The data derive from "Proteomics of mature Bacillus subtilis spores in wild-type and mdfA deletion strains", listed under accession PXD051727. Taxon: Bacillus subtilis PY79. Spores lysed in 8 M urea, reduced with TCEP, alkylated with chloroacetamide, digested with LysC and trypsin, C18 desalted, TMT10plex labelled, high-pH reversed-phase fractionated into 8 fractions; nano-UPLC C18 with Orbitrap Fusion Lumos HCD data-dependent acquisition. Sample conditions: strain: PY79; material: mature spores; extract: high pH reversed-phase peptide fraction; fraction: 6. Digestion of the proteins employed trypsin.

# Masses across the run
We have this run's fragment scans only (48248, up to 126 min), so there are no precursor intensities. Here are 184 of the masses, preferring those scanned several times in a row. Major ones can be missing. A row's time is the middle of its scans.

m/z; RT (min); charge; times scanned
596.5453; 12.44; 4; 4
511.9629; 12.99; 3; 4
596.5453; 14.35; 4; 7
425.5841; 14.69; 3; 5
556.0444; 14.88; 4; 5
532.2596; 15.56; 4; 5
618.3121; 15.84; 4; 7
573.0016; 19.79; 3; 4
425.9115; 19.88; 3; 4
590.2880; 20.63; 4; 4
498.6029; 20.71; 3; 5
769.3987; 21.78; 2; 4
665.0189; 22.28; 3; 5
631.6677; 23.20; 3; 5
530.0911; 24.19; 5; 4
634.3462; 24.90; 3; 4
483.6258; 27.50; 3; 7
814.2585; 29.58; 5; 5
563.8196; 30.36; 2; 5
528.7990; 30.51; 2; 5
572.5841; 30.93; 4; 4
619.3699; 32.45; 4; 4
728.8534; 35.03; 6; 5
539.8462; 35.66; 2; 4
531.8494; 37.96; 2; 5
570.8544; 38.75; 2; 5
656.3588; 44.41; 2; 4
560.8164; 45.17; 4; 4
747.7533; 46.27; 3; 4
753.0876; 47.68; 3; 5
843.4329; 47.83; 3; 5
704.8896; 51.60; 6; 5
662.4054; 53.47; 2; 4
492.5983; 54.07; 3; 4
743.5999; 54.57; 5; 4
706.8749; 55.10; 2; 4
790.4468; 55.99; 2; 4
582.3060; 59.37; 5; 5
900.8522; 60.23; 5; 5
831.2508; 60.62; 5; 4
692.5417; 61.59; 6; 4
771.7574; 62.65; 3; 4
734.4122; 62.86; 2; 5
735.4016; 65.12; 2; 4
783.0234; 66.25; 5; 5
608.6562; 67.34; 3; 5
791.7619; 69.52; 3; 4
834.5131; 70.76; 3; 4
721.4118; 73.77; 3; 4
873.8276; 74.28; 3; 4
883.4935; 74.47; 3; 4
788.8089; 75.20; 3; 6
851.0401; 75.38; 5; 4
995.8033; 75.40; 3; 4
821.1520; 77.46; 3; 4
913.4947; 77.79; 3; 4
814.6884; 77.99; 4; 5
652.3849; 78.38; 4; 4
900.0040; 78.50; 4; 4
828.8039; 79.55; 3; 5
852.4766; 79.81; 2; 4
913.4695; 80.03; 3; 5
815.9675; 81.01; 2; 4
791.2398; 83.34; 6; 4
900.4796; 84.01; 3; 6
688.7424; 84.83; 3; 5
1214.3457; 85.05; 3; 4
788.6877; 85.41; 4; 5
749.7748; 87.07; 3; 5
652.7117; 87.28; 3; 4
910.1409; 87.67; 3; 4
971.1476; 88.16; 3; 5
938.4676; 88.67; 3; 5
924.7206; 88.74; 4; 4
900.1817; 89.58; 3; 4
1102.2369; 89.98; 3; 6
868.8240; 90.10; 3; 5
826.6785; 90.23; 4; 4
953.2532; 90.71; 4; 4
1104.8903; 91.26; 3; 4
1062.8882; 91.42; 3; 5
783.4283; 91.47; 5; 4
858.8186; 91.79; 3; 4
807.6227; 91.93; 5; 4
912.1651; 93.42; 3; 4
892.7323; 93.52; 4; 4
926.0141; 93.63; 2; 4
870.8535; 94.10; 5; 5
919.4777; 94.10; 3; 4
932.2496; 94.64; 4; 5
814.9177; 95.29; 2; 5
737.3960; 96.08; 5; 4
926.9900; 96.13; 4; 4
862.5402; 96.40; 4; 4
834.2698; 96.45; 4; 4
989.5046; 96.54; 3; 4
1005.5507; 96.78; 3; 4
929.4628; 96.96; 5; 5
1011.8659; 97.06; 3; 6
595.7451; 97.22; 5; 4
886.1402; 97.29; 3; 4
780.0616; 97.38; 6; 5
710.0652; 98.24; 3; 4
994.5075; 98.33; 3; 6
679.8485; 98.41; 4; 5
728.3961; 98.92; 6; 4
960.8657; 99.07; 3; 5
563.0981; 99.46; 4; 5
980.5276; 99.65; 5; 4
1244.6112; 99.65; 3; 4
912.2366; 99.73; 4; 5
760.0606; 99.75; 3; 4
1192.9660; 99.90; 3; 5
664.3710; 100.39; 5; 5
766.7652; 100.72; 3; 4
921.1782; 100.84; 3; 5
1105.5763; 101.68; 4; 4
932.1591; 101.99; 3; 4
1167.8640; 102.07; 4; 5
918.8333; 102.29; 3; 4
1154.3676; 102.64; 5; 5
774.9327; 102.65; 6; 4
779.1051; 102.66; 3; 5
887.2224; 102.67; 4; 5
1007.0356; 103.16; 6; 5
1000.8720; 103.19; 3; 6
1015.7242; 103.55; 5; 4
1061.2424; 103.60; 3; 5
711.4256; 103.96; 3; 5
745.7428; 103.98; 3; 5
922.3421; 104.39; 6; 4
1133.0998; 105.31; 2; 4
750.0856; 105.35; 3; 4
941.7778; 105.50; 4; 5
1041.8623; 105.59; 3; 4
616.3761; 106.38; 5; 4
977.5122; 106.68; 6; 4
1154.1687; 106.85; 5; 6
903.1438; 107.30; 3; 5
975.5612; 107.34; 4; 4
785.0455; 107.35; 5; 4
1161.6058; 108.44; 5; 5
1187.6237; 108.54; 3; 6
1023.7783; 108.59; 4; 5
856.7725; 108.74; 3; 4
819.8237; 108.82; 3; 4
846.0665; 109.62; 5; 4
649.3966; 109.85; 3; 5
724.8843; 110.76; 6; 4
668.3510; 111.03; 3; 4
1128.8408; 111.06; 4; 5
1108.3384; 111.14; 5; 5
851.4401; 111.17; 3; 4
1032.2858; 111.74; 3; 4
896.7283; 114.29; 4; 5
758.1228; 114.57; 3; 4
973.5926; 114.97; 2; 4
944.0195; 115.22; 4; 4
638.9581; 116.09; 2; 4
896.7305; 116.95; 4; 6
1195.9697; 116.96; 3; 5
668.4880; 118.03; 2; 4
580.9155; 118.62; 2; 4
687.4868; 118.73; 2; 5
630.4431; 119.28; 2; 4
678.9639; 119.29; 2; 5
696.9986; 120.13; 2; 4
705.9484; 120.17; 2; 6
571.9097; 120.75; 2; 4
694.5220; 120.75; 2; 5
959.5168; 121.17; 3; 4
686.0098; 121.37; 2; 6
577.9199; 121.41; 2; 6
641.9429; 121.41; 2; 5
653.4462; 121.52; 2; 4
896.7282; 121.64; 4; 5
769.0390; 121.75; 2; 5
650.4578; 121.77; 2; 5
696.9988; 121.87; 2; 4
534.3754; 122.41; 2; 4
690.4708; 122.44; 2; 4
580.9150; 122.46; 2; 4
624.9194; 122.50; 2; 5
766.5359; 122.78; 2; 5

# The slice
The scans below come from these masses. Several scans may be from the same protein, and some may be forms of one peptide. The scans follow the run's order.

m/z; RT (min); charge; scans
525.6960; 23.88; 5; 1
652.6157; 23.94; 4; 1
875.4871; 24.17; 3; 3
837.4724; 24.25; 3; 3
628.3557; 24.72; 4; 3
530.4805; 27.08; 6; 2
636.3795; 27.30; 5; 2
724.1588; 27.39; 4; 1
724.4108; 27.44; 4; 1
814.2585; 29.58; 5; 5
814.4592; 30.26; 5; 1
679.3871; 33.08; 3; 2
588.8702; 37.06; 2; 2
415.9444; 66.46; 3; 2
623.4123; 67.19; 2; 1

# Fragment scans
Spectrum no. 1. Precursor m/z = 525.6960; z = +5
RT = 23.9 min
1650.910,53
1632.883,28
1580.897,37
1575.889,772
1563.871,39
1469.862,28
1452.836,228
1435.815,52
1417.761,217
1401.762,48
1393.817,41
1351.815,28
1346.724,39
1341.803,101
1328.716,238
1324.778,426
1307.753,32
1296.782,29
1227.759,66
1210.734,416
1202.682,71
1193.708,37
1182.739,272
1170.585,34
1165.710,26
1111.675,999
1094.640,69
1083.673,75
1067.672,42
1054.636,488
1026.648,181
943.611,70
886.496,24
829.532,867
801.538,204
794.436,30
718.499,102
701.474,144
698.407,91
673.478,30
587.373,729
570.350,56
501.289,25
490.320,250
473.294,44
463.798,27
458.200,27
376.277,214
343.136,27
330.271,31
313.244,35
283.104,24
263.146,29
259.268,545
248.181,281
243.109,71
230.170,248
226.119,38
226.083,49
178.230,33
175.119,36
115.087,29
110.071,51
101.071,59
Candidate sequences:
1. (tmt)-NK(tmt)QPQGVNQQSAGNQPNK(tmt) (prob. 0.99)
Explained peaks:
* 376.277 = y1
* 490.320 = y2
* 587.373 = y3
* 886.496 = y6
* 701.474 = b2
* 829.532 = b3
* 463.798 = b4 2+
* 1054.636 = b5
* 1111.675 = b6
* 1210.734 = b7
* 1324.778 = b8
* 1452.836 = b9
* 1580.897 = b10
* 473.294 = y2-NH3
* 570.350 = y3-NH3
* 698.407 = y4-NH3
* 1094.640 = b6-NH3
* 1193.708 = b7-NH3
* 1307.753 = b8-NH3
* 1435.815 = b9-NH3
* 1563.871 = b10-NH3
* 1650.910 = b11-NH3
* 673.478 = a2
* 801.538 = a3
* 1026.648 = a5
* 1083.673 = a6
* 1182.739 = a7
* 1296.782 = a8
* 226.119 = int(QP)
* 243.109 = int(NQ)
* 458.200 = int(NQQS)
* 101.071 = imm. Q
* 230.170 = intact tag

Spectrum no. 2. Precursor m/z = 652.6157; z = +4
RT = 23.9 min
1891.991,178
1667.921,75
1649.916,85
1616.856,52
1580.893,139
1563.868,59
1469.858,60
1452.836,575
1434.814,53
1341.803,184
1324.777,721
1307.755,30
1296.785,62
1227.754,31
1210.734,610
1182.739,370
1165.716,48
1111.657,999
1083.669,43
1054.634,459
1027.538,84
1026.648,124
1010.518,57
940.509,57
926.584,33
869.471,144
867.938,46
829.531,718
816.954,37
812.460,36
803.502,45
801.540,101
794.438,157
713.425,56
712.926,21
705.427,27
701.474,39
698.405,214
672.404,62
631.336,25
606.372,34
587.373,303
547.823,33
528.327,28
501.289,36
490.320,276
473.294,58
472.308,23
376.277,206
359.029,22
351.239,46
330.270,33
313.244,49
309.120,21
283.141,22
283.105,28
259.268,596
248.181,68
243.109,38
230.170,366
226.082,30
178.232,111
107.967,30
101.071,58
Candidate sequences:
1. (tmt)-NK(tmt)QPQGVNQQSAGN(-nh3)QPNK(tmt) (prob. 0.25)
2. (tmt)-NK(tmt)QPQGVNQQSAGNQ(-nh3)PNK(tmt) (prob. 0.15)
These differ only in where the modification sits.
Explained peaks under the best match:
* 376.277 = y1
* 490.320 = y2
* 587.373 = y3
* 869.471 = y6
* 940.509 = y7
* 1027.538 = y8
* 701.474 = b2
* 351.239 = b2 2+
* 829.531 = b3
* 926.584 = b4
* 1054.634 = b5
* 1111.657 = b6
* 1210.734 = b7
* 1324.777 = b8
* 1452.836 = b9
* 1580.893 = b10
* 1667.921 = b11
* 472.308 = y2-H2O
* 473.294 = y2-NH3
* 698.405 = y4-NH3
* 1010.518 = y8-NH3
* 547.823 = b6-NH3 2+
* 1307.755 = b8-NH3
* 1434.814 = b9-H2O
* 1563.868 = b10-NH3
* 1649.916 = b11-H2O
* 801.540 = a3
* 1026.648 = a5
* 1083.669 = a6
* 1182.739 = a7
* 1296.785 = a8
* 226.082 = int(N(-nh3)Q)
* 243.109 = int(NQ)
* 283.105 = int(GN(-nh3)Q)
* 283.141 = int(PQG)
* 101.071 = imm. Q
* 230.170 = intact tag

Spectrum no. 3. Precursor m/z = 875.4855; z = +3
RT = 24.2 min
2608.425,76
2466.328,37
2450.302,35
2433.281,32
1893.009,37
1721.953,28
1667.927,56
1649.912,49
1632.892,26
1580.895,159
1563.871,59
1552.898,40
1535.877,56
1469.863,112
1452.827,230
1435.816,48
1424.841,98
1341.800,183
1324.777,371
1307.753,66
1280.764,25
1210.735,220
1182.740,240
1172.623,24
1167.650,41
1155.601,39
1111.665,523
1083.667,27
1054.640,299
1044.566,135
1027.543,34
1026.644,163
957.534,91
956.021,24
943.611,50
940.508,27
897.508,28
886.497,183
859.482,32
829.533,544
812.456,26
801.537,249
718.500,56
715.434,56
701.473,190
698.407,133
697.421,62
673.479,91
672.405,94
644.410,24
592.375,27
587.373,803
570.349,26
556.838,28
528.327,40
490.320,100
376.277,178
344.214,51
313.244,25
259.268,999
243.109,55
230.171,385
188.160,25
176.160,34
Same neutral mass as scan 1, in a different charge state and at about the same time. Shared peaks include scan 1's b7, b8, b9, b10, y1, y2, y3 and y6.
Candidate sequences:
1. (tmt)-NK(tmt)QPQGVNQQSAGNQPNK(tmt) (prob. 0.99)
Explained peaks:
* 376.277 = y1
* 490.320 = y2
* 587.373 = y3
* 715.434 = y4
* 886.497 = y6
* 957.534 = y7
* 1044.566 = y8
* 1172.623 = y9
* 344.214 = b1
* 701.473 = b2
* 829.533 = b3
* 1054.640 = b5
* 1111.665 = b6
* 1210.735 = b7
* 1324.777 = b8
* 1452.827 = b9
* 1580.895 = b10
* 1667.927 = b11
* 570.349 = y3-NH3
* 697.421 = y4-H2O
* 698.407 = y4-NH3
* 812.456 = y5-NH3
* 940.508 = y7-NH3
* 1027.543 = y8-NH3
* 1155.601 = y9-NH3
* 1307.753 = b8-NH3
* 1435.816 = b9-NH3
* 1563.871 = b10-NH3
* 1649.912 = b11-H2O
* 1893.009 = b14-NH3
* 673.479 = a2
* 801.537 = a3
* 1026.644 = a5
* 1083.667 = a6
* 1182.740 = a7
* 1424.841 = a9
* 1552.898 = a10
* 243.109 = int(NQ)
* 230.171 = intact tag

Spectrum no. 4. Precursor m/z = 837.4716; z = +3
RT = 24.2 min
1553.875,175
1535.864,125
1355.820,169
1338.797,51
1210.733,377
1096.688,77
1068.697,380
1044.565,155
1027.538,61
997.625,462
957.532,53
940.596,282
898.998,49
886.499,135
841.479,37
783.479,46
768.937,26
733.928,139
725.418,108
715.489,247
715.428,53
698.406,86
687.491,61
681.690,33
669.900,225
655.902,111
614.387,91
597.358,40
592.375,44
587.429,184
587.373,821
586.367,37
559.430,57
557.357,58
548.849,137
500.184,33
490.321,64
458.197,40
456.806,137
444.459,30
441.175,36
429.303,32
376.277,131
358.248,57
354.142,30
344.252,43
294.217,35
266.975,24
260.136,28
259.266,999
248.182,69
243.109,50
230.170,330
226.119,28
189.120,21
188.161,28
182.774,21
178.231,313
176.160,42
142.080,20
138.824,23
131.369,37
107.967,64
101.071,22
Against scan 3, the neutral mass is about 114.04 Da lighter. The peaks in common include that scan's y1, y2, y3, y4, y6, y7 and y8. Shifted by that mass: that scan's b2 to 587.429 (b1 here), b3 to 715.489 (b2 here), b5 to 940.596 (b4 here), b6 to 997.625 (b5 here), b7 to 1096.688 (b6 here).
Candidate sequences:
1. (tmt)-K(tmt)QPQGVNQQSAGNQPNK(tmt) (prob. 0.99)
Explained peaks:
* 376.277 = y1
* 490.321 = y2
* 587.373 = y3
* 715.428 = y4
* 886.499 = y6
* 957.532 = y7
* 1044.565 = y8
* 587.429 = b1
* 294.217 = b1 2+
* 715.489 = b2
* 358.248 = b2 2+
* 940.596 = b4
* 997.625 = b5
* 1096.688 = b6
* 548.849 = b6 2+
* 1210.733 = b7
* 1338.797 = b8
* 669.900 = b8 2+
* 733.928 = b9 2+
* 1553.875 = b10
* 841.479 = b12 2+
* 698.406 = y4-NH3
* 1027.538 = y8-NH3
* 597.358 = b7-NH3 2+
* 725.418 = b9-NH3 2+
* 1535.864 = b10-H2O
* 768.937 = b10-NH3 2+
* 559.430 = a1
* 687.491 = a2
* 1068.697 = a6
* 226.119 = int(QP)
* 243.109 = int(NQ)
* 458.197 = int(NQQS)
* 101.071 = imm. Q
* 230.170 = intact tag

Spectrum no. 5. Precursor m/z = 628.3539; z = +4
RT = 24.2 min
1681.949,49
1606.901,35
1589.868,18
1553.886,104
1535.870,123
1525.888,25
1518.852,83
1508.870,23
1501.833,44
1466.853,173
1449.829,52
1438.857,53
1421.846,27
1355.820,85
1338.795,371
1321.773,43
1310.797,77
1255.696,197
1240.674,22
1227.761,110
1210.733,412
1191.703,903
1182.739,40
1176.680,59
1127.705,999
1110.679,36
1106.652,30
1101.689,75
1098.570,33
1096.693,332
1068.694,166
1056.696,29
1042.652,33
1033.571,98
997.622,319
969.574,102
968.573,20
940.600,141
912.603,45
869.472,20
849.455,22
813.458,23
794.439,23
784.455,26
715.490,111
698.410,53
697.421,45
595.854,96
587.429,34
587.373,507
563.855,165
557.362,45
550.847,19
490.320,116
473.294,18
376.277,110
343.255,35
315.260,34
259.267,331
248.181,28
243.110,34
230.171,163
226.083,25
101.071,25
The same neutral mass as scan 4, in a different charge state and at about the same time. Recurring here: that scan's b5, b6, b7, b8, b10, y1, y2 and y3.
Candidate sequences:
1. (tmt)-K(tmt)QPQGVNQQSAGNQPNK(tmt) (prob. 0.99)
Explained peaks:
* 376.277 = y1
* 490.320 = y2
* 587.373 = y3
* 587.429 = b1
* 715.490 = b2
* 940.600 = b4
* 997.622 = b5
* 1096.693 = b6
* 1210.733 = b7
* 1338.795 = b8
* 1466.853 = b9
* 1553.886 = b10
* 1681.949 = b12
* 473.294 = y2-NH3
* 697.421 = y4-H2O
* 698.410 = y4-NH3
* 869.472 = y6-NH3
* 1321.773 = b8-NH3
* 1449.829 = b9-NH3
* 1535.870 = b10-H2O
* 1606.901 = b11-H2O
* 912.603 = a4
* 1068.694 = a6
* 1182.739 = a7
* 1310.797 = a8
* 1438.857 = a9
* 1525.888 = a10
* 243.110 = int(NQ)
* 101.071 = imm. Q
* 230.171 = intact tag

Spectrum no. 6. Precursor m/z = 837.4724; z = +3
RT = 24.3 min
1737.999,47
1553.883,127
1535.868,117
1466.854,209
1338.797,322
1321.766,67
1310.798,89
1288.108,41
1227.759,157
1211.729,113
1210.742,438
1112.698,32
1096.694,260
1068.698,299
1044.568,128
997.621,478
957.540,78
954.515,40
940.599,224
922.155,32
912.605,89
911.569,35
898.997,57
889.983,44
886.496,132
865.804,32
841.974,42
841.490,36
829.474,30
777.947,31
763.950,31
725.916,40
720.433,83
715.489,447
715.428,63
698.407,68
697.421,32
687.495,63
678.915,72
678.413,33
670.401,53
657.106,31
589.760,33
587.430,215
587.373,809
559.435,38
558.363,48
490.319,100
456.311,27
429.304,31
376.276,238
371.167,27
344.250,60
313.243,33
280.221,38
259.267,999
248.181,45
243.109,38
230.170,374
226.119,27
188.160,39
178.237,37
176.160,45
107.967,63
The same precursor as scan 4 and at about the same time. Recurring here: scan 4's b10, y1, y2, y3, y4, y6, y7 and y8.
Candidate sequences:
1. (tmt)-K(tmt)QPQGVNQQSAGNQPNK(tmt) (prob. 0.99)
Explained peaks:
* 376.276 = y1
* 490.319 = y2
* 587.373 = y3
* 715.428 = y4
* 829.474 = y5
* 886.496 = y6
* 957.540 = y7
* 1044.568 = y8
* 587.430 = b1
* 715.489 = b2
* 940.599 = b4
* 997.621 = b5
* 1096.694 = b6
* 1210.742 = b7
* 1338.797 = b8
* 1466.854 = b9
* 1553.883 = b10
* 697.421 = y4-H2O
* 698.407 = y4-NH3
* 1321.766 = b8-NH3
* 1535.868 = b10-H2O
* 889.983 = b13-NH3 2+
* 559.435 = a1
* 687.495 = a2
* 912.605 = a4
* 1068.698 = a6
* 1310.798 = a8
* 226.119 = int(QP)
* 243.109 = int(NQ)
* 371.167 = int(NQQ)
* 230.170 = intact tag

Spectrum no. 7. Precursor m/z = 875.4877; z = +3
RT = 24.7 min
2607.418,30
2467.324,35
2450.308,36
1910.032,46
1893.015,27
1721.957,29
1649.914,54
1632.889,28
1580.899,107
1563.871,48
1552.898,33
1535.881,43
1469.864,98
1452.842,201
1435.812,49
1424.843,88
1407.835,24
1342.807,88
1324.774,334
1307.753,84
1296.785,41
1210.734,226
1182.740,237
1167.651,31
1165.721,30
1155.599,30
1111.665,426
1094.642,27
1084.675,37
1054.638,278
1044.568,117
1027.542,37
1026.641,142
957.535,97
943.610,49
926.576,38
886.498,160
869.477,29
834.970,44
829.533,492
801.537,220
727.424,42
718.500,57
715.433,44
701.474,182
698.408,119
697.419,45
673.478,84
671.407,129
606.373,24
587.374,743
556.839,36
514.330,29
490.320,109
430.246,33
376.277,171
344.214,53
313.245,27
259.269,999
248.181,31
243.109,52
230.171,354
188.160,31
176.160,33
The same neutral mass as scan 1, at another charge. Recurring here: that scan's b7, b8, b9, b10, y1, y2, y3 and y6.
Candidate sequences:
1. (tmt)-NK(tmt)QPQGVNQQSAGNQPNK(tmt) (prob. 0.99)
Explained peaks:
* 376.277 = y1
* 490.320 = y2
* 587.374 = y3
* 715.433 = y4
* 886.498 = y6
* 957.535 = y7
* 1044.568 = y8
* 344.214 = b1
* 701.474 = b2
* 829.533 = b3
* 1054.638 = b5
* 1111.665 = b6
* 1210.734 = b7
* 1324.774 = b8
* 1452.842 = b9
* 1580.899 = b10
* 1910.032 = b14
* 697.419 = y4-H2O
* 698.408 = y4-NH3
* 1027.542 = y8-NH3
* 1155.599 = y9-NH3
* 1094.642 = b6-NH3
* 1307.753 = b8-NH3
* 1435.812 = b9-NH3
* 1563.871 = b10-NH3
* 1649.914 = b11-H2O
* 1893.015 = b14-NH3
* 673.478 = a2
* 801.537 = a3
* 1182.740 = a7
* 1296.785 = a8
* 1424.843 = a9
* 1552.898 = a10
* 243.109 = int(NQ)
* 230.171 = intact tag

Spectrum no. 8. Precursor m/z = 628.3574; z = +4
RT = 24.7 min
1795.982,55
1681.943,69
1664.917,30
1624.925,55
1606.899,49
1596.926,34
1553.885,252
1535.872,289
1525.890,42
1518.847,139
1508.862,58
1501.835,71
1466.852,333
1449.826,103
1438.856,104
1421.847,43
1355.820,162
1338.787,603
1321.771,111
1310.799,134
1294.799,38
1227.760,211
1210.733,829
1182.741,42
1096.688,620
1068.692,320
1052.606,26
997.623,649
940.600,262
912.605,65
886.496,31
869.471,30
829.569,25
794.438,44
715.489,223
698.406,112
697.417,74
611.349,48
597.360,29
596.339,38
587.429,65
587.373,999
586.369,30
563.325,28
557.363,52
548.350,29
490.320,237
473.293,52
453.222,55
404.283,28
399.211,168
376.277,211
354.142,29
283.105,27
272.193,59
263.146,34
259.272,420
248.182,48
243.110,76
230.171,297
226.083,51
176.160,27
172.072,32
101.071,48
The same neutral mass as scan 6, at another charge and at about the same time. The peaks in common include that scan's b7, b8, b9, b10, y1, y2, y3 and y6.
Candidate sequences:
1. (tmt)-K(tmt)QPQGVNQQSAGNQPNK(tmt) (prob. 0.99)
Explained peaks:
* 376.277 = y1
* 490.320 = y2
* 587.373 = y3
* 886.496 = y6
* 587.429 = b1
* 715.489 = b2
* 940.600 = b4
* 997.623 = b5
* 1096.688 = b6
* 1210.733 = b7
* 1338.787 = b8
* 1466.852 = b9
* 1553.885 = b10
* 1624.925 = b11
* 1681.943 = b12
* 1795.982 = b13
* 473.293 = y2-NH3
* 697.417 = y4-H2O
* 698.406 = y4-NH3
* 869.471 = y6-NH3
* 597.360 = b7-NH3 2+
* 1321.771 = b8-NH3
* 1449.826 = b9-NH3
* 1535.872 = b10-H2O
* 1606.899 = b11-H2O
* 1664.917 = b12-NH3
* 912.605 = a4
* 1068.692 = a6
* 1182.741 = a7
* 1310.799 = a8
* 1438.856 = a9
* 1525.890 = a10
* 1596.926 = a11
* 172.072 = int(GN)
* 243.110 = int(NQ)
* 101.071 = imm. Q
* 230.171 = intact tag

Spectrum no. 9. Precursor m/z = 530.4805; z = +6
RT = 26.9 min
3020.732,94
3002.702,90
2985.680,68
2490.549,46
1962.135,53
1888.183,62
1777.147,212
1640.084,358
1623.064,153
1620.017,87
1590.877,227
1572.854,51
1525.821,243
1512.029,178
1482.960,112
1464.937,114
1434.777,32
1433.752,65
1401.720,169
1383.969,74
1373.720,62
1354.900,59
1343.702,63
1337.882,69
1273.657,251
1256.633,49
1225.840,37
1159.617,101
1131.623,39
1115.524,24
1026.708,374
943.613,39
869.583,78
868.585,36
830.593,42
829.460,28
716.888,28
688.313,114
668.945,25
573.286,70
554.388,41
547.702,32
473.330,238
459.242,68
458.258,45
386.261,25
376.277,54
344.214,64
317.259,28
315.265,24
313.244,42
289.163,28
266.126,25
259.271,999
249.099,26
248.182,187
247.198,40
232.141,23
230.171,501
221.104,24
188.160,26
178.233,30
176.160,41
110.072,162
Candidate sequences:
1. (tmt)-NN(deam)NN(deam)NK(tmt)NQHQQK(tmt)PVK(tmt)PK(tmt) (prob. 0.50)
2. (tmt)-NNN(deam)N(deam)NK(tmt)NQHQQK(tmt)PVK(tmt)PK(tmt) (prob. 0.45)
These differ only in where the modification sits.
Explained peaks under the best match:
* 376.277 = y1
* 473.330 = y2
* 830.593 = y3
* 1026.708 = y5
* 1383.969 = y6
* 1512.029 = y7
* 1640.084 = y8
* 1777.147 = y9
* 2490.549 = y13
* 344.214 = b1
* 459.242 = b2
* 573.286 = b3
* 688.313 = b4
* 1159.617 = b6
* 1273.657 = b7
* 1401.720 = b8
* 1623.064 = y8-NH3
* 1888.183 = y10-NH3
* 1256.633 = b7-NH3
* 1131.623 = a6
* 1373.720 = a8
* 266.126 = int(QH)
* 554.388 = int(K(tmt)PV)
* 110.072 = imm. H
* 230.171 = intact tag

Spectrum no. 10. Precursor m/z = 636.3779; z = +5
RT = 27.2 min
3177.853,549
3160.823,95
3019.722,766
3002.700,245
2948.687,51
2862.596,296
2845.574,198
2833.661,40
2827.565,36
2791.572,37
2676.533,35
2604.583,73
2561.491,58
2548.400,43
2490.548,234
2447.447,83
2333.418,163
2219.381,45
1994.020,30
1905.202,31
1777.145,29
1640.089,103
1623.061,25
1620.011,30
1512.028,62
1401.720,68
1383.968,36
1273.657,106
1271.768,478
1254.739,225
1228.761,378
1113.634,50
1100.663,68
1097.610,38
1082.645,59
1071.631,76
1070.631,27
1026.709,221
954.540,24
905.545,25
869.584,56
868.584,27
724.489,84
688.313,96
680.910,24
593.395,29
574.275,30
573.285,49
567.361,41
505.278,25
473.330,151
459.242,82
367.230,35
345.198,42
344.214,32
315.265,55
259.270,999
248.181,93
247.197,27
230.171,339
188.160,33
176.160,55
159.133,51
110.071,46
Candidate sequences:
1. (tmt)-N(deam)NNN(deam)NK(tmt)NQHQQK(tmt)PVK(tmt)PK(tmt) (prob. 0.40)
2. (tmt)-NN(deam)NN(deam)NK(tmt)NQHQQK(tmt)PVK(tmt)PK(tmt) (prob. 0.40)
These differ only in where the modification sits.
Explained peaks under the best match:
* 473.330 = y2
* 1026.709 = y5
* 1383.968 = y6
* 1512.028 = y7
* 1640.089 = y8
* 1777.145 = y9
* 1905.202 = y10
* 2490.548 = y13
* 2833.661 = y16
* 345.198 = b1
* 459.242 = b2
* 573.285 = b3
* 688.313 = b4
* 1273.657 = b7
* 1401.720 = b8
* 1623.061 = y8-NH3
* 3177.853 = p
* 110.071 = imm. H
* 230.171 = intact tag

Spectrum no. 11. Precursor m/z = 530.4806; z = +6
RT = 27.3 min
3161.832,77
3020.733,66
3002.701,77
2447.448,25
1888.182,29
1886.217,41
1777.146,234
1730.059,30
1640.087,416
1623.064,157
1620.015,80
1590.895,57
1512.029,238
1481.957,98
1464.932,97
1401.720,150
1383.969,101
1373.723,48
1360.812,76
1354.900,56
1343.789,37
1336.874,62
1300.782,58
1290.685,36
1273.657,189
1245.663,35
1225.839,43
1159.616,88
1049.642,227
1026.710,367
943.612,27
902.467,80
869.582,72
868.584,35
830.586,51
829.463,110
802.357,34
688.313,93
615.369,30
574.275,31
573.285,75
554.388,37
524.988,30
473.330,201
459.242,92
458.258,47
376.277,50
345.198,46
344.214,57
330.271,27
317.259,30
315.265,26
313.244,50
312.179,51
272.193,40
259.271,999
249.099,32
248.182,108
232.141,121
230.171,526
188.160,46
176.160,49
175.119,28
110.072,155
Candidate sequences:
1. (tmt)-NNN(deam)N(deam)NK(tmt)NQHQQK(tmt)PVK(tmt)PK(tmt) (prob. 0.45)
2. (tmt)-NN(deam)NN(deam)NK(tmt)NQHQQK(tmt)PVK(tmt)PK(tmt) (prob. 0.25)
3. (tmt)-N(deam)NNN(deam)NK(tmt)NQHQQK(tmt)PVK(tmt)PK(tmt) (prob. 0.20)
These differ only in where the modification sits.
Explained peaks under the best match:
* 376.277 = y1
* 473.330 = y2
* 830.586 = y3
* 1026.710 = y5
* 1383.969 = y6
* 1512.029 = y7
* 1640.087 = y8
* 1777.146 = y9
* 1360.812 = y15 2+
* 344.214 = b1
* 458.258 = b2
* 573.285 = b3
* 688.313 = b4
* 802.357 = b5
* 1159.616 = b6
* 1273.657 = b7
* 1401.720 = b8
* 1623.064 = y8-NH3
* 1888.182 = y10-NH3
* 1245.663 = a7
* 1373.723 = a8
* 554.388 = int(K(tmt)PV)
* 110.072 = imm. H
* 230.171 = intact tag

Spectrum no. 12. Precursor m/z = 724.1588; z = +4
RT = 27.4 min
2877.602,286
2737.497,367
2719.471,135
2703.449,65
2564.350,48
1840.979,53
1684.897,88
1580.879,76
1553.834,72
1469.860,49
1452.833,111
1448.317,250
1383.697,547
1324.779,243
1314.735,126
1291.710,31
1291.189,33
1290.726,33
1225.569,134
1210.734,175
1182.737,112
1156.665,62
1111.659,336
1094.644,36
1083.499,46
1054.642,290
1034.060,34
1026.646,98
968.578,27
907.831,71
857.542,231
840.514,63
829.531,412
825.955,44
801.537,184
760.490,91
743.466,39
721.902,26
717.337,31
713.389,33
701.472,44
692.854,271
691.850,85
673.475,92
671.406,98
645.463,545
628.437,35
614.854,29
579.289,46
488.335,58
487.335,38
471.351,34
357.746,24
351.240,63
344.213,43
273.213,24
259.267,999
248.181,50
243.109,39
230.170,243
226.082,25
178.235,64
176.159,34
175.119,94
Against scan 1, the neutral mass is about 269.16 Da heavier. Shared peaks include scan 1's b2, b3, b5, b6, b7, b8, b9 and b10.
Candidate sequences:
1. (tmt)-NK(tmt)QPQGVNQQSAGNQPNK(tmt)IR (prob. 0.90)
Explained peaks:
* 175.119 = y1
* 645.463 = y3
* 344.213 = b1
* 701.472 = b2
* 351.240 = b2 2+
* 829.531 = b3
* 1054.642 = b5
* 1111.659 = b6
* 1210.734 = b7
* 1324.779 = b8
* 1452.833 = b9
* 1580.879 = b10
* 628.437 = y3-NH3
* 1094.644 = b6-NH3
* 825.955 = b11-NH3 2+
* 673.475 = a2
* 801.537 = a3
* 1026.646 = a5
* 1182.737 = a7
* 243.109 = int(AGN)
* 230.170 = intact tag

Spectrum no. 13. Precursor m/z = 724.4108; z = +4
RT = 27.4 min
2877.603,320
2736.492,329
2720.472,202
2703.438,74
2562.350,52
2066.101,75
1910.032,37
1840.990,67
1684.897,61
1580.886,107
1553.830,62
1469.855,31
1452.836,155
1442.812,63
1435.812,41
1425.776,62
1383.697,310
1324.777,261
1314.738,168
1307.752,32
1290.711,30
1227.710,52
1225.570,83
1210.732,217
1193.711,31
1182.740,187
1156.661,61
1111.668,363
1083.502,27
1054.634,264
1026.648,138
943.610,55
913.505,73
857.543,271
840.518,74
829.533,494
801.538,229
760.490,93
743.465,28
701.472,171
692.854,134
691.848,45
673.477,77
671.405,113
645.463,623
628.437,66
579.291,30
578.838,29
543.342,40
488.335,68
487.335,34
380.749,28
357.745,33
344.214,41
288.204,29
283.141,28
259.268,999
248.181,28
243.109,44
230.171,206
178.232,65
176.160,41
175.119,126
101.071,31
Compared with scan 12, this peptide measures about 1.01 Da heavier. The peaks in common include that scan's b5, b6, b7, b8, b9, b10, y1 and y3.
Candidate sequences:
1. (tmt)-NK(tmt)QPQGVNQQSAGNQPN(deam)K(tmt)IR (prob. 0.99)
Explained peaks:
* 175.119 = y1
* 288.204 = y2
* 645.463 = y3
* 760.490 = y4
* 380.749 = y4 2+
* 857.543 = y5
* 1156.661 = y8
* 578.838 = y8 2+
* 1227.710 = y9
* 1314.738 = y10
* 1684.897 = y13
* 1840.990 = y15
* 2066.101 = y17
* 344.214 = b1
* 701.472 = b2
* 829.533 = b3
* 1054.634 = b5
* 1111.668 = b6
* 1210.732 = b7
* 1324.777 = b8
* 1452.836 = b9
* 1580.886 = b10
* 1910.032 = b14
* 628.437 = y3-NH3
* 743.465 = y4-NH3
* 840.518 = y5-NH3
* 1425.776 = y11-NH3
* 1553.830 = y12-NH3
* 1193.711 = b7-NH3
* 1307.752 = b8-NH3
* 1435.812 = b9-NH3
* 673.477 = a2
* 801.538 = a3
* 1026.648 = a5
* 1182.740 = a7
* 243.109 = int(NQ)
* 283.141 = int(PQG)
* 101.071 = imm. Q
* 230.171 = intact tag

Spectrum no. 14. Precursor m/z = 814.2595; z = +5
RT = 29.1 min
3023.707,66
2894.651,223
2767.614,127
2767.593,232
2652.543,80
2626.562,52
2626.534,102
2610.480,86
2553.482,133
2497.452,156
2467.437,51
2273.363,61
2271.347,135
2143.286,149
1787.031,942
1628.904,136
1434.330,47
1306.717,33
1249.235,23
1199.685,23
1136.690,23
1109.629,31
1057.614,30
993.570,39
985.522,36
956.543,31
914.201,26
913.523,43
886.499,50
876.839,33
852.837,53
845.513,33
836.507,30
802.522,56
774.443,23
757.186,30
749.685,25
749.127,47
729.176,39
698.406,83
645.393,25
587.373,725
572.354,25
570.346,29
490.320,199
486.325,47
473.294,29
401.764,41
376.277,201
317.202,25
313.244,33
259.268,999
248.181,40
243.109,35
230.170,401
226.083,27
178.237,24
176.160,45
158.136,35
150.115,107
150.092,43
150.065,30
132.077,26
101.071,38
Relative to scan 1, the neutral mass is about 1442.82 Da heavier. The peaks in common include scan 1's y1, y2, y3 and y6. Moved by the same mass: that scan's b5 to 2497.452 (b14 here), b8 to 2767.593 (b17 here), b10 to 3023.707 (b19 here).
Candidate sequences:
1. (tmt)-SQK(tmt)PAETNK(tmt)N(deam)K(tmt)QPQGVNQQSAGNQPNK(tmt) (prob. 0.50)
2. (tmt)-SQK(tmt)PAETNK(tmt)NK(tmt)Q(deam)PQGVNQQSAGNQPNK(tmt) (prob. 0.15)
3. (tmt)-SQK(tmt)PAETNK(tmt)NK(tmt)QPQGVN(deam)QQSAGNQPNK(tmt) (prob. 0.10)
4. (tmt)-SQK(tmt)PAETNK(tmt)NK(tmt)QPQ(deam)GVNQQSAGNQPNK(tmt) (prob. 0.10)
These differ only in where the modification sits.
Explained peaks under the best match:
* 376.277 = y1
* 490.320 = y2
* 587.373 = y3
* 886.499 = y6
* 317.202 = b1
* 802.522 = b3
* 401.764 = b3 2+
* 836.507 = b9 2+
* 1787.031 = b10
* 2497.452 = b14
* 1249.235 = b14 2+
* 2767.593 = b17
* 3023.707 = b19
* 473.294 = y2-NH3
* 570.346 = y3-NH3
* 698.406 = y4-NH3
* 243.109 = int(NQ)
* 486.325 = int(QK(tmt))
* 101.071 = imm. Q
* 230.170 = intact tag

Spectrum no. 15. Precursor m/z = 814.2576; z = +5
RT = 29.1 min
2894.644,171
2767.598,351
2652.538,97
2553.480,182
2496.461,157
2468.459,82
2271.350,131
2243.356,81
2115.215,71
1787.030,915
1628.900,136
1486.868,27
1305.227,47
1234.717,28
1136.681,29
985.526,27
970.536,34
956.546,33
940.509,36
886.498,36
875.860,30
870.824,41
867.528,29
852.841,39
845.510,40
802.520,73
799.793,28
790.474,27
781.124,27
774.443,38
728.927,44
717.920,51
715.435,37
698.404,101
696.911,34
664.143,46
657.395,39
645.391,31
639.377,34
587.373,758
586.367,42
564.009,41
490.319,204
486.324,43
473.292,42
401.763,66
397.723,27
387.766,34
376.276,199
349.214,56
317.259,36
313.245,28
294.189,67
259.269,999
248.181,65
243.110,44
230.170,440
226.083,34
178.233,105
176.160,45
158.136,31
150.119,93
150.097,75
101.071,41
Candidate sequences:
1. (tmt)-SQK(tmt)PAETNK(tmt)N(deam)K(tmt)QPQGVNQQSAGNQPNK(tmt) (prob. 0.25)
2. (tmt)-SQK(tmt)PAETNK(tmt)NK(tmt)QPQGVN(deam)QQSAGNQPNK(tmt) (prob. 0.20)
3. (tmt)-SQK(tmt)PAETN(deam)K(tmt)NK(tmt)QPQGVNQQSAGNQPNK(tmt) (prob. 0.20)
4. (tmt)-SQK(tmt)PAETNK(tmt)NK(tmt)QPQGVNQQSAGNQPNK(tmt) via the M+1 peak (prob. 0.05)
Explained peaks under the best match:
* 376.276 = y1
* 490.319 = y2
* 587.373 = y3
* 294.189 = y3 2+
* 715.435 = y4
* 886.498 = y6
* 802.520 = b3
* 401.763 = b3 2+
* 1787.030 = b10
* 1136.681 = b12 2+
* 790.474 = b13 3+
* 2767.598 = b17
* 473.292 = y2-NH3
* 698.404 = y4-NH3
* 940.509 = y7-NH3
* 243.110 = int(NQ)
* 486.324 = int(QK(tmt))
* 101.071 = imm. Q
* 230.170 = intact tag

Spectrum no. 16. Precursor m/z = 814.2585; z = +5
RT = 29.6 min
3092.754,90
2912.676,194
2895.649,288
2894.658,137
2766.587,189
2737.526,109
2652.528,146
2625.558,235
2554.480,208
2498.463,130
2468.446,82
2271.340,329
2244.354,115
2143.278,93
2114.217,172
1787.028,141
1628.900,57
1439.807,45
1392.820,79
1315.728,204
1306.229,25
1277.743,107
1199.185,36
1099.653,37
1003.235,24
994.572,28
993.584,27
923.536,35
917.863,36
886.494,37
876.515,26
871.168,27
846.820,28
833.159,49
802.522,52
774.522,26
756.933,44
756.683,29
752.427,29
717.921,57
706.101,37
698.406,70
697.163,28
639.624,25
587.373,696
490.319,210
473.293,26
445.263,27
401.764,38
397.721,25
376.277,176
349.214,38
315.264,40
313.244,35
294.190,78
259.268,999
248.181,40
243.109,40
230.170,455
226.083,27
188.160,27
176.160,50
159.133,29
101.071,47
Against scan 1, this peptide measures about 1442.81 Da heavier. Shared peaks include that scan's y1, y2, y3 and y6. Moved by the same mass: that scan's b6 to 2554.480 (b15 here), b9 to 2895.649 (b18 here).
Candidate sequences:
1. (tmt)-SQK(tmt)PAETN(deam)K(tmt)NK(tmt)QPQGVNQQSAGNQPNK(tmt) (prob. 0.65)
2. (tmt)-SQK(tmt)PAETNK(tmt)N(deam)K(tmt)QPQGVNQQSAGNQPNK(tmt) (prob. 0.15)
Explained peaks under the best match:
* 376.277 = y1
* 490.319 = y2
* 587.373 = y3
* 294.190 = y3 2+
* 886.494 = y6
* 445.263 = b2
* 802.522 = b3
* 401.764 = b3 2+
* 1099.653 = b6
* 1315.728 = b8
* 1787.028 = b10
* 833.159 = b14 3+
* 2554.480 = b15
* 1277.743 = b15 2+
* 2895.649 = b18
* 473.293 = y2-NH3
* 698.406 = y4-NH3
* 1439.807 = b18-NH3 2+
* 3092.754 = b20-H2O
* 774.522 = a3
* 243.109 = int(AGN)
* 101.071 = imm. Q
* 230.170 = intact tag

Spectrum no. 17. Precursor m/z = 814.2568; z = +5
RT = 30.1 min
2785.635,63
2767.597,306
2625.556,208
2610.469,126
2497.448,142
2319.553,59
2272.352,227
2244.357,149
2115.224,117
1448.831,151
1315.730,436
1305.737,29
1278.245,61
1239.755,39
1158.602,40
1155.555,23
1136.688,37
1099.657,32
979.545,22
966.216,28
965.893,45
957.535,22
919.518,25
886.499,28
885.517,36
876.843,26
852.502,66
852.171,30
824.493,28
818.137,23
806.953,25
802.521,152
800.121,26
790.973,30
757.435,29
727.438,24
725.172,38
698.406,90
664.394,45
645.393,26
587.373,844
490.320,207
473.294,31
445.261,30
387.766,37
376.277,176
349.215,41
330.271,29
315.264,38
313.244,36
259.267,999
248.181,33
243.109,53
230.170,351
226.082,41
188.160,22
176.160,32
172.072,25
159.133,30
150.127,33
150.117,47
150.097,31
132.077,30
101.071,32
Relative to scan 1, the neutral mass is about 1442.80 Da heavier. The peaks in common include scan 1's y1, y2, y3 and y6. Moved by the same mass: scan 1's b3 to 2272.352 (b12 here), b5 to 2497.448 (b14 here), b8 to 2767.597 (b17 here).
Candidate sequences:
1. (tmt)-SQK(tmt)PAETN(deam)K(tmt)NK(tmt)QPQGVNQQSAGNQPNK(tmt) (prob. 0.70)
2. (tmt)-SQK(tmt)PAETNK(tmt)N(deam)K(tmt)QPQGVNQQSAGNQPNK(tmt) (prob. 0.20)
3. (tmt)-SQK(tmt)PAETNK(tmt)NK(tmt)Q(deam)PQGVNQQSAGNQPNK(tmt) (prob. 0.05)
These differ only in where the modification sits.
Explained peaks under the best match:
* 376.277 = y1
* 490.320 = y2
* 587.373 = y3
* 886.499 = y6
* 957.535 = y7
* 445.261 = b2
* 802.521 = b3
* 1099.657 = b6
* 1315.730 = b8
* 2272.352 = b12
* 1136.688 = b12 2+
* 2497.448 = b14
* 852.171 = b15 3+
* 2767.597 = b17
* 965.893 = b18 3+
* 473.294 = y2-NH3
* 698.406 = y4-NH3
* 2244.357 = a12
* 172.072 = int(GN)
* 243.109 = int(NQ)
* 101.071 = imm. Q
* 230.170 = intact tag
* 852.502 = b15 3+ iso1

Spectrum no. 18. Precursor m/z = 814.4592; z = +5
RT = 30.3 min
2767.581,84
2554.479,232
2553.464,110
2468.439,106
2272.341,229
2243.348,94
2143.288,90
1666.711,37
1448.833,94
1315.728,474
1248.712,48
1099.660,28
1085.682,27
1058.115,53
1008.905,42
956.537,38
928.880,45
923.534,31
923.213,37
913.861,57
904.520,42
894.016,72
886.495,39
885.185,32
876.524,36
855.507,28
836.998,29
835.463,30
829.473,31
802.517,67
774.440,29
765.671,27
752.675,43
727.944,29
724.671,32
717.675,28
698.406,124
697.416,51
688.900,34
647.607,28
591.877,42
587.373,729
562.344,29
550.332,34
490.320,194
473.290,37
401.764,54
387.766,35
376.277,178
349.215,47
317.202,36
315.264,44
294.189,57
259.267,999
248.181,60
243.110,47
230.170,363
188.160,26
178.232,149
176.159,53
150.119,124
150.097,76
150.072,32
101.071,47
Candidate sequences:
1. (tmt)-SQK(tmt)PAETN(deam)K(tmt)NK(tmt)QPQGVNQQSAGNQPNK(tmt) via the M+1 peak (prob. 0.80)
2. (tmt)-SQK(tmt)PAETN(deam)K(tmt)NK(tmt)QPQGVN(deam)QQSAGNQPNK(tmt) (prob. 0.05)
Explained peaks under the best match:
* 376.277 = y1
* 490.320 = y2
* 587.373 = y3
* 294.189 = y3 2+
* 829.473 = y5
* 886.495 = y6
* 956.537 = y20 3+
* 317.202 = b1
* 802.517 = b3
* 401.764 = b3 2+
* 1099.660 = b6
* 550.332 = b6 2+
* 1315.728 = b8
* 836.998 = b9 2+
* 894.016 = b10 2+
* 2272.341 = b12
* 2554.479 = b15
* 885.185 = b16 3+
* 2767.581 = b17
* 923.213 = b17 3+
* 473.290 = y2-NH3
* 697.416 = y4-H2O
* 698.406 = y4-NH3
* 243.110 = int(NQ)
* 101.071 = imm. Q
* 230.170 = intact tag

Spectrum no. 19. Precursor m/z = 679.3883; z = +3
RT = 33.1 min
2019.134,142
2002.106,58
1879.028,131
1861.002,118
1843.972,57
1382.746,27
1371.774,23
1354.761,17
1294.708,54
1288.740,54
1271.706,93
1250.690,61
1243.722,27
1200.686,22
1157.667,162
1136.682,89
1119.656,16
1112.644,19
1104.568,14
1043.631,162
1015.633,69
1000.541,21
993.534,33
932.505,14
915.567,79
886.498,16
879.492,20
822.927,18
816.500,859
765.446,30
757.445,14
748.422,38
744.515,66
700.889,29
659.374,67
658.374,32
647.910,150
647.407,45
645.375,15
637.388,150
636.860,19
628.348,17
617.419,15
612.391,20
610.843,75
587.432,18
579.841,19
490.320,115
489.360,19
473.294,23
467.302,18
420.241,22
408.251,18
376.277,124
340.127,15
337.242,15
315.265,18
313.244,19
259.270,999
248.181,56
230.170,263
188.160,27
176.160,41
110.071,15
Candidate sequences:
1. (tmt)-K(tmt)NDVQNNQFNK(tmt) (prob. 0.99)
Explained peaks:
* 376.277 = y1
* 490.320 = y2
* 637.388 = y3
* 765.446 = y4
* 879.492 = y5
* 993.534 = y6
* 587.432 = b1
* 816.500 = b3
* 915.567 = b4
* 1043.631 = b5
* 1157.667 = b6
* 1271.706 = b7
* 473.294 = y2-NH3
* 748.422 = y4-NH3
* 1104.568 = y7-NH3
* 1382.746 = b8-NH3
* 1015.633 = a5
* 1243.722 = a7
* 230.170 = intact tag

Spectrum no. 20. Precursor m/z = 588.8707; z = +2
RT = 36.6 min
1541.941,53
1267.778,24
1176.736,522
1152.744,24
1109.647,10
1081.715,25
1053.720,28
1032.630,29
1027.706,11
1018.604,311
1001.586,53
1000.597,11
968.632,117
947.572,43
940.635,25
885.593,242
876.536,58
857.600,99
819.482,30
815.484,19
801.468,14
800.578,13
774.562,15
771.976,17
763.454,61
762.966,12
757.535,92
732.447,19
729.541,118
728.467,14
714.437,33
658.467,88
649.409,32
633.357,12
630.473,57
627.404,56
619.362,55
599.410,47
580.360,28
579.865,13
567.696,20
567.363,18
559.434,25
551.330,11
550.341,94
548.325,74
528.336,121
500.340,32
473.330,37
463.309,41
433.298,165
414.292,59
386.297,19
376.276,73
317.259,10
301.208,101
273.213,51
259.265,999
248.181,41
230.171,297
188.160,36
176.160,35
Candidate sequences:
1. (tmt)-ALNVSSK(tmt) (prob. 0.99)
Explained peaks:
* 376.276 = y1
* 463.309 = y2
* 550.341 = y3
* 649.409 = y4
* 763.454 = y5
* 876.536 = y6
* 301.208 = b1
* 414.292 = b2
* 528.336 = b3
* 627.404 = b4
* 714.437 = b5
* 801.468 = b6
* 273.213 = a1
* 386.297 = a2
* 500.340 = a3
* 599.410 = a4
* 579.865 = p-H2O 2+
* 580.360 = p-NH3 2+
* 1176.736 = p
* 230.171 = intact tag

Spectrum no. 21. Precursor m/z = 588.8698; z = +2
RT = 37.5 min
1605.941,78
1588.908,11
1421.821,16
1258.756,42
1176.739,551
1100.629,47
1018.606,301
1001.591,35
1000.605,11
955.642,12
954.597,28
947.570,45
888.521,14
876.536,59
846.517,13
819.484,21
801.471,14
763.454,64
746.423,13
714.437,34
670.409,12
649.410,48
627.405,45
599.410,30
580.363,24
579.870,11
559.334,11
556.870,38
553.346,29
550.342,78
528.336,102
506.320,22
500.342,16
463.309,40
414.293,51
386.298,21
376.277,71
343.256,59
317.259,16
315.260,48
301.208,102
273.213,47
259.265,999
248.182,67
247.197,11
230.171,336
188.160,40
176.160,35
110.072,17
Same precursor as scan 20. Recurring here: that scan's b5, b6, y1, y2, y3, y4, y5 and y6.
Candidate sequences:
1. (tmt)-ALNVSSK(tmt) (prob. 0.99)
Explained peaks:
* 376.277 = y1
* 463.309 = y2
* 550.342 = y3
* 649.410 = y4
* 763.454 = y5
* 876.536 = y6
* 301.208 = b1
* 414.293 = b2
* 528.336 = b3
* 627.405 = b4
* 714.437 = b5
* 801.471 = b6
* 746.423 = y5-NH3
* 273.213 = a1
* 386.298 = a2
* 500.342 = a3
* 599.410 = a4
* 579.870 = p-H2O 2+
* 580.363 = p-NH3 2+
* 1176.739 = p
* 230.171 = intact tag

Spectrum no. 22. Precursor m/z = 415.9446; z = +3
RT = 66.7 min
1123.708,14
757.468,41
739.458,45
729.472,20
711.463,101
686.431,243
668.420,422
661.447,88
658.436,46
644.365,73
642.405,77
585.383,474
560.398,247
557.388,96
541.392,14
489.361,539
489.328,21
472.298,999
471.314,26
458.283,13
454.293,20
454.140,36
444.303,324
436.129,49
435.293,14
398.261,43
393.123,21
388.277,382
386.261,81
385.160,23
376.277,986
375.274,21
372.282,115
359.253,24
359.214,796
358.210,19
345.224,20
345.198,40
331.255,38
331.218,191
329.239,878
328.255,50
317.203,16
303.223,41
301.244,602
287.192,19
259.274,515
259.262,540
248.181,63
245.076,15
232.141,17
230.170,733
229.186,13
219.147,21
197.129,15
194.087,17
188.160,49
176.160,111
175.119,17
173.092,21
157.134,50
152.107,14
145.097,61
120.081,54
Candidate sequences:
1. (tmt)-EILTALK(tmt) (prob. 0.99)
Explained peaks:
* 376.277 = y1
* 489.361 = y2
* 560.398 = y3
* 661.447 = y4
* 359.214 = b1
* 472.298 = b2
* 585.383 = b3
* 686.431 = b4
* 757.468 = b5
* 359.253 = y1-NH3
* 454.293 = b2-H2O
* 668.420 = b4-H2O
* 739.458 = b5-H2O
* 331.218 = a1
* 557.388 = a3
* 658.436 = a4
* 729.472 = a5
* 145.097 = int(TA-CO)
* 173.092 = int(TA)
* 230.170 = intact tag

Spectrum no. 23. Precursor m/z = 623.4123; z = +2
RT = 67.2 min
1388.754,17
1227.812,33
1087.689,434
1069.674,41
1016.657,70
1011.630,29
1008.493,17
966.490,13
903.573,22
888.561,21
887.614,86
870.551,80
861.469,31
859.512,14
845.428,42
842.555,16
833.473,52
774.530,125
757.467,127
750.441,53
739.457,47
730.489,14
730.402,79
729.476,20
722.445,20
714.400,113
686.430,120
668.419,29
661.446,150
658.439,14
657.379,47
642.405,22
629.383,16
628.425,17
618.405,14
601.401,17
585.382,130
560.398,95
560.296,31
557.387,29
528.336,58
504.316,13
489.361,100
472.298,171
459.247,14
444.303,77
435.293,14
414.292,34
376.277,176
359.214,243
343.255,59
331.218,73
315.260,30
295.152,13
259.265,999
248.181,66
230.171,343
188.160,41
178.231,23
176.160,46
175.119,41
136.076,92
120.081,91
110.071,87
The same neutral mass as scan 22, at another charge and at about the same time. Shared peaks include scan 22's b2, b3, b4, b5, y1, y2, y3 and y4.
Candidate sequences:
1. (tmt)-EILTALK(tmt) (prob. 0.99)
Explained peaks:
* 376.277 = y1
* 489.361 = y2
* 560.398 = y3
* 661.446 = y4
* 774.530 = y5
* 887.614 = y6
* 359.214 = b1
* 472.298 = b2
* 585.382 = b3
* 686.430 = b4
* 757.467 = b5
* 870.551 = b6
* 668.419 = b4-H2O
* 739.457 = b5-H2O
* 331.218 = a1
* 557.387 = a3
* 658.439 = a4
* 729.476 = a5
* 842.555 = a6
* 230.171 = intact tag

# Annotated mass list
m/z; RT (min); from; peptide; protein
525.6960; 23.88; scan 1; (tmt)-NK(tmt)QPQGVNQQSAGNQPNK(tmt); infB
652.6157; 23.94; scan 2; (tmt)-NK(tmt)QPQGVNQQSAGN(-nh3)QPNK(tmt) (only a guess); infB, if the peptide is right
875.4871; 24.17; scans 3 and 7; (tmt)-NK(tmt)QPQGVNQQSAGNQPNK(tmt); infB
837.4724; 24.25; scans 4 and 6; (tmt)-K(tmt)QPQGVNQQSAGNQPNK(tmt); infB
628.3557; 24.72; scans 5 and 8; (tmt)-K(tmt)QPQGVNQQSAGNQPNK(tmt); infB
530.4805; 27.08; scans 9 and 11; (tmt)-NN(deam)NN(deam)NK(tmt)NQHQQK(tmt)PVK(tmt)PK(tmt) (site uncertain); infB
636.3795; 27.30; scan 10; (tmt)-N(deam)NNN(deam)NK(tmt)NQHQQK(tmt)PVK(tmt)PK(tmt) (only a guess); infB, if the peptide is right
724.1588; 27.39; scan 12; (tmt)-NK(tmt)QPQGVNQQSAGNQPNK(tmt)IR; infB
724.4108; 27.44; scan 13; (tmt)-NK(tmt)QPQGVNQQSAGNQPN(deam)K(tmt)IR; infB
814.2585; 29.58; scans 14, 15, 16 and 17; (tmt)-SQK(tmt)PAETN(deam)K(tmt)NK(tmt)QPQGVNQQSAGNQPNK(tmt) (site uncertain); infB
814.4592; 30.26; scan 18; (tmt)-SQK(tmt)PAETN(deam)K(tmt)NK(tmt)QPQGVNQQSAGNQPNK(tmt) via the M+1 peak (modification uncertain); infB
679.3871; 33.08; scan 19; (tmt)-K(tmt)NDVQNNQFNK(tmt); infB
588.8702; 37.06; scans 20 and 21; (tmt)-ALNVSSK(tmt); infB
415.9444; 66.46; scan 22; (tmt)-EILTALK(tmt); infB
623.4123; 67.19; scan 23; (tmt)-EILTALK(tmt); infB

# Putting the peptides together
- Scans 1, 3, 4, 5, 6, 7, 8, 9, 11, 12, 13, 14, 17, 18, 19, 20, 21, 22 and 23: 8 peptides of Translation initiation factor IF-2 (infB, P17889). These scans cover residues 12-25, 59-87, 91-101 and 114-130 of its 716 residues. Scans 2, 10, 15 and 16 may belong here too.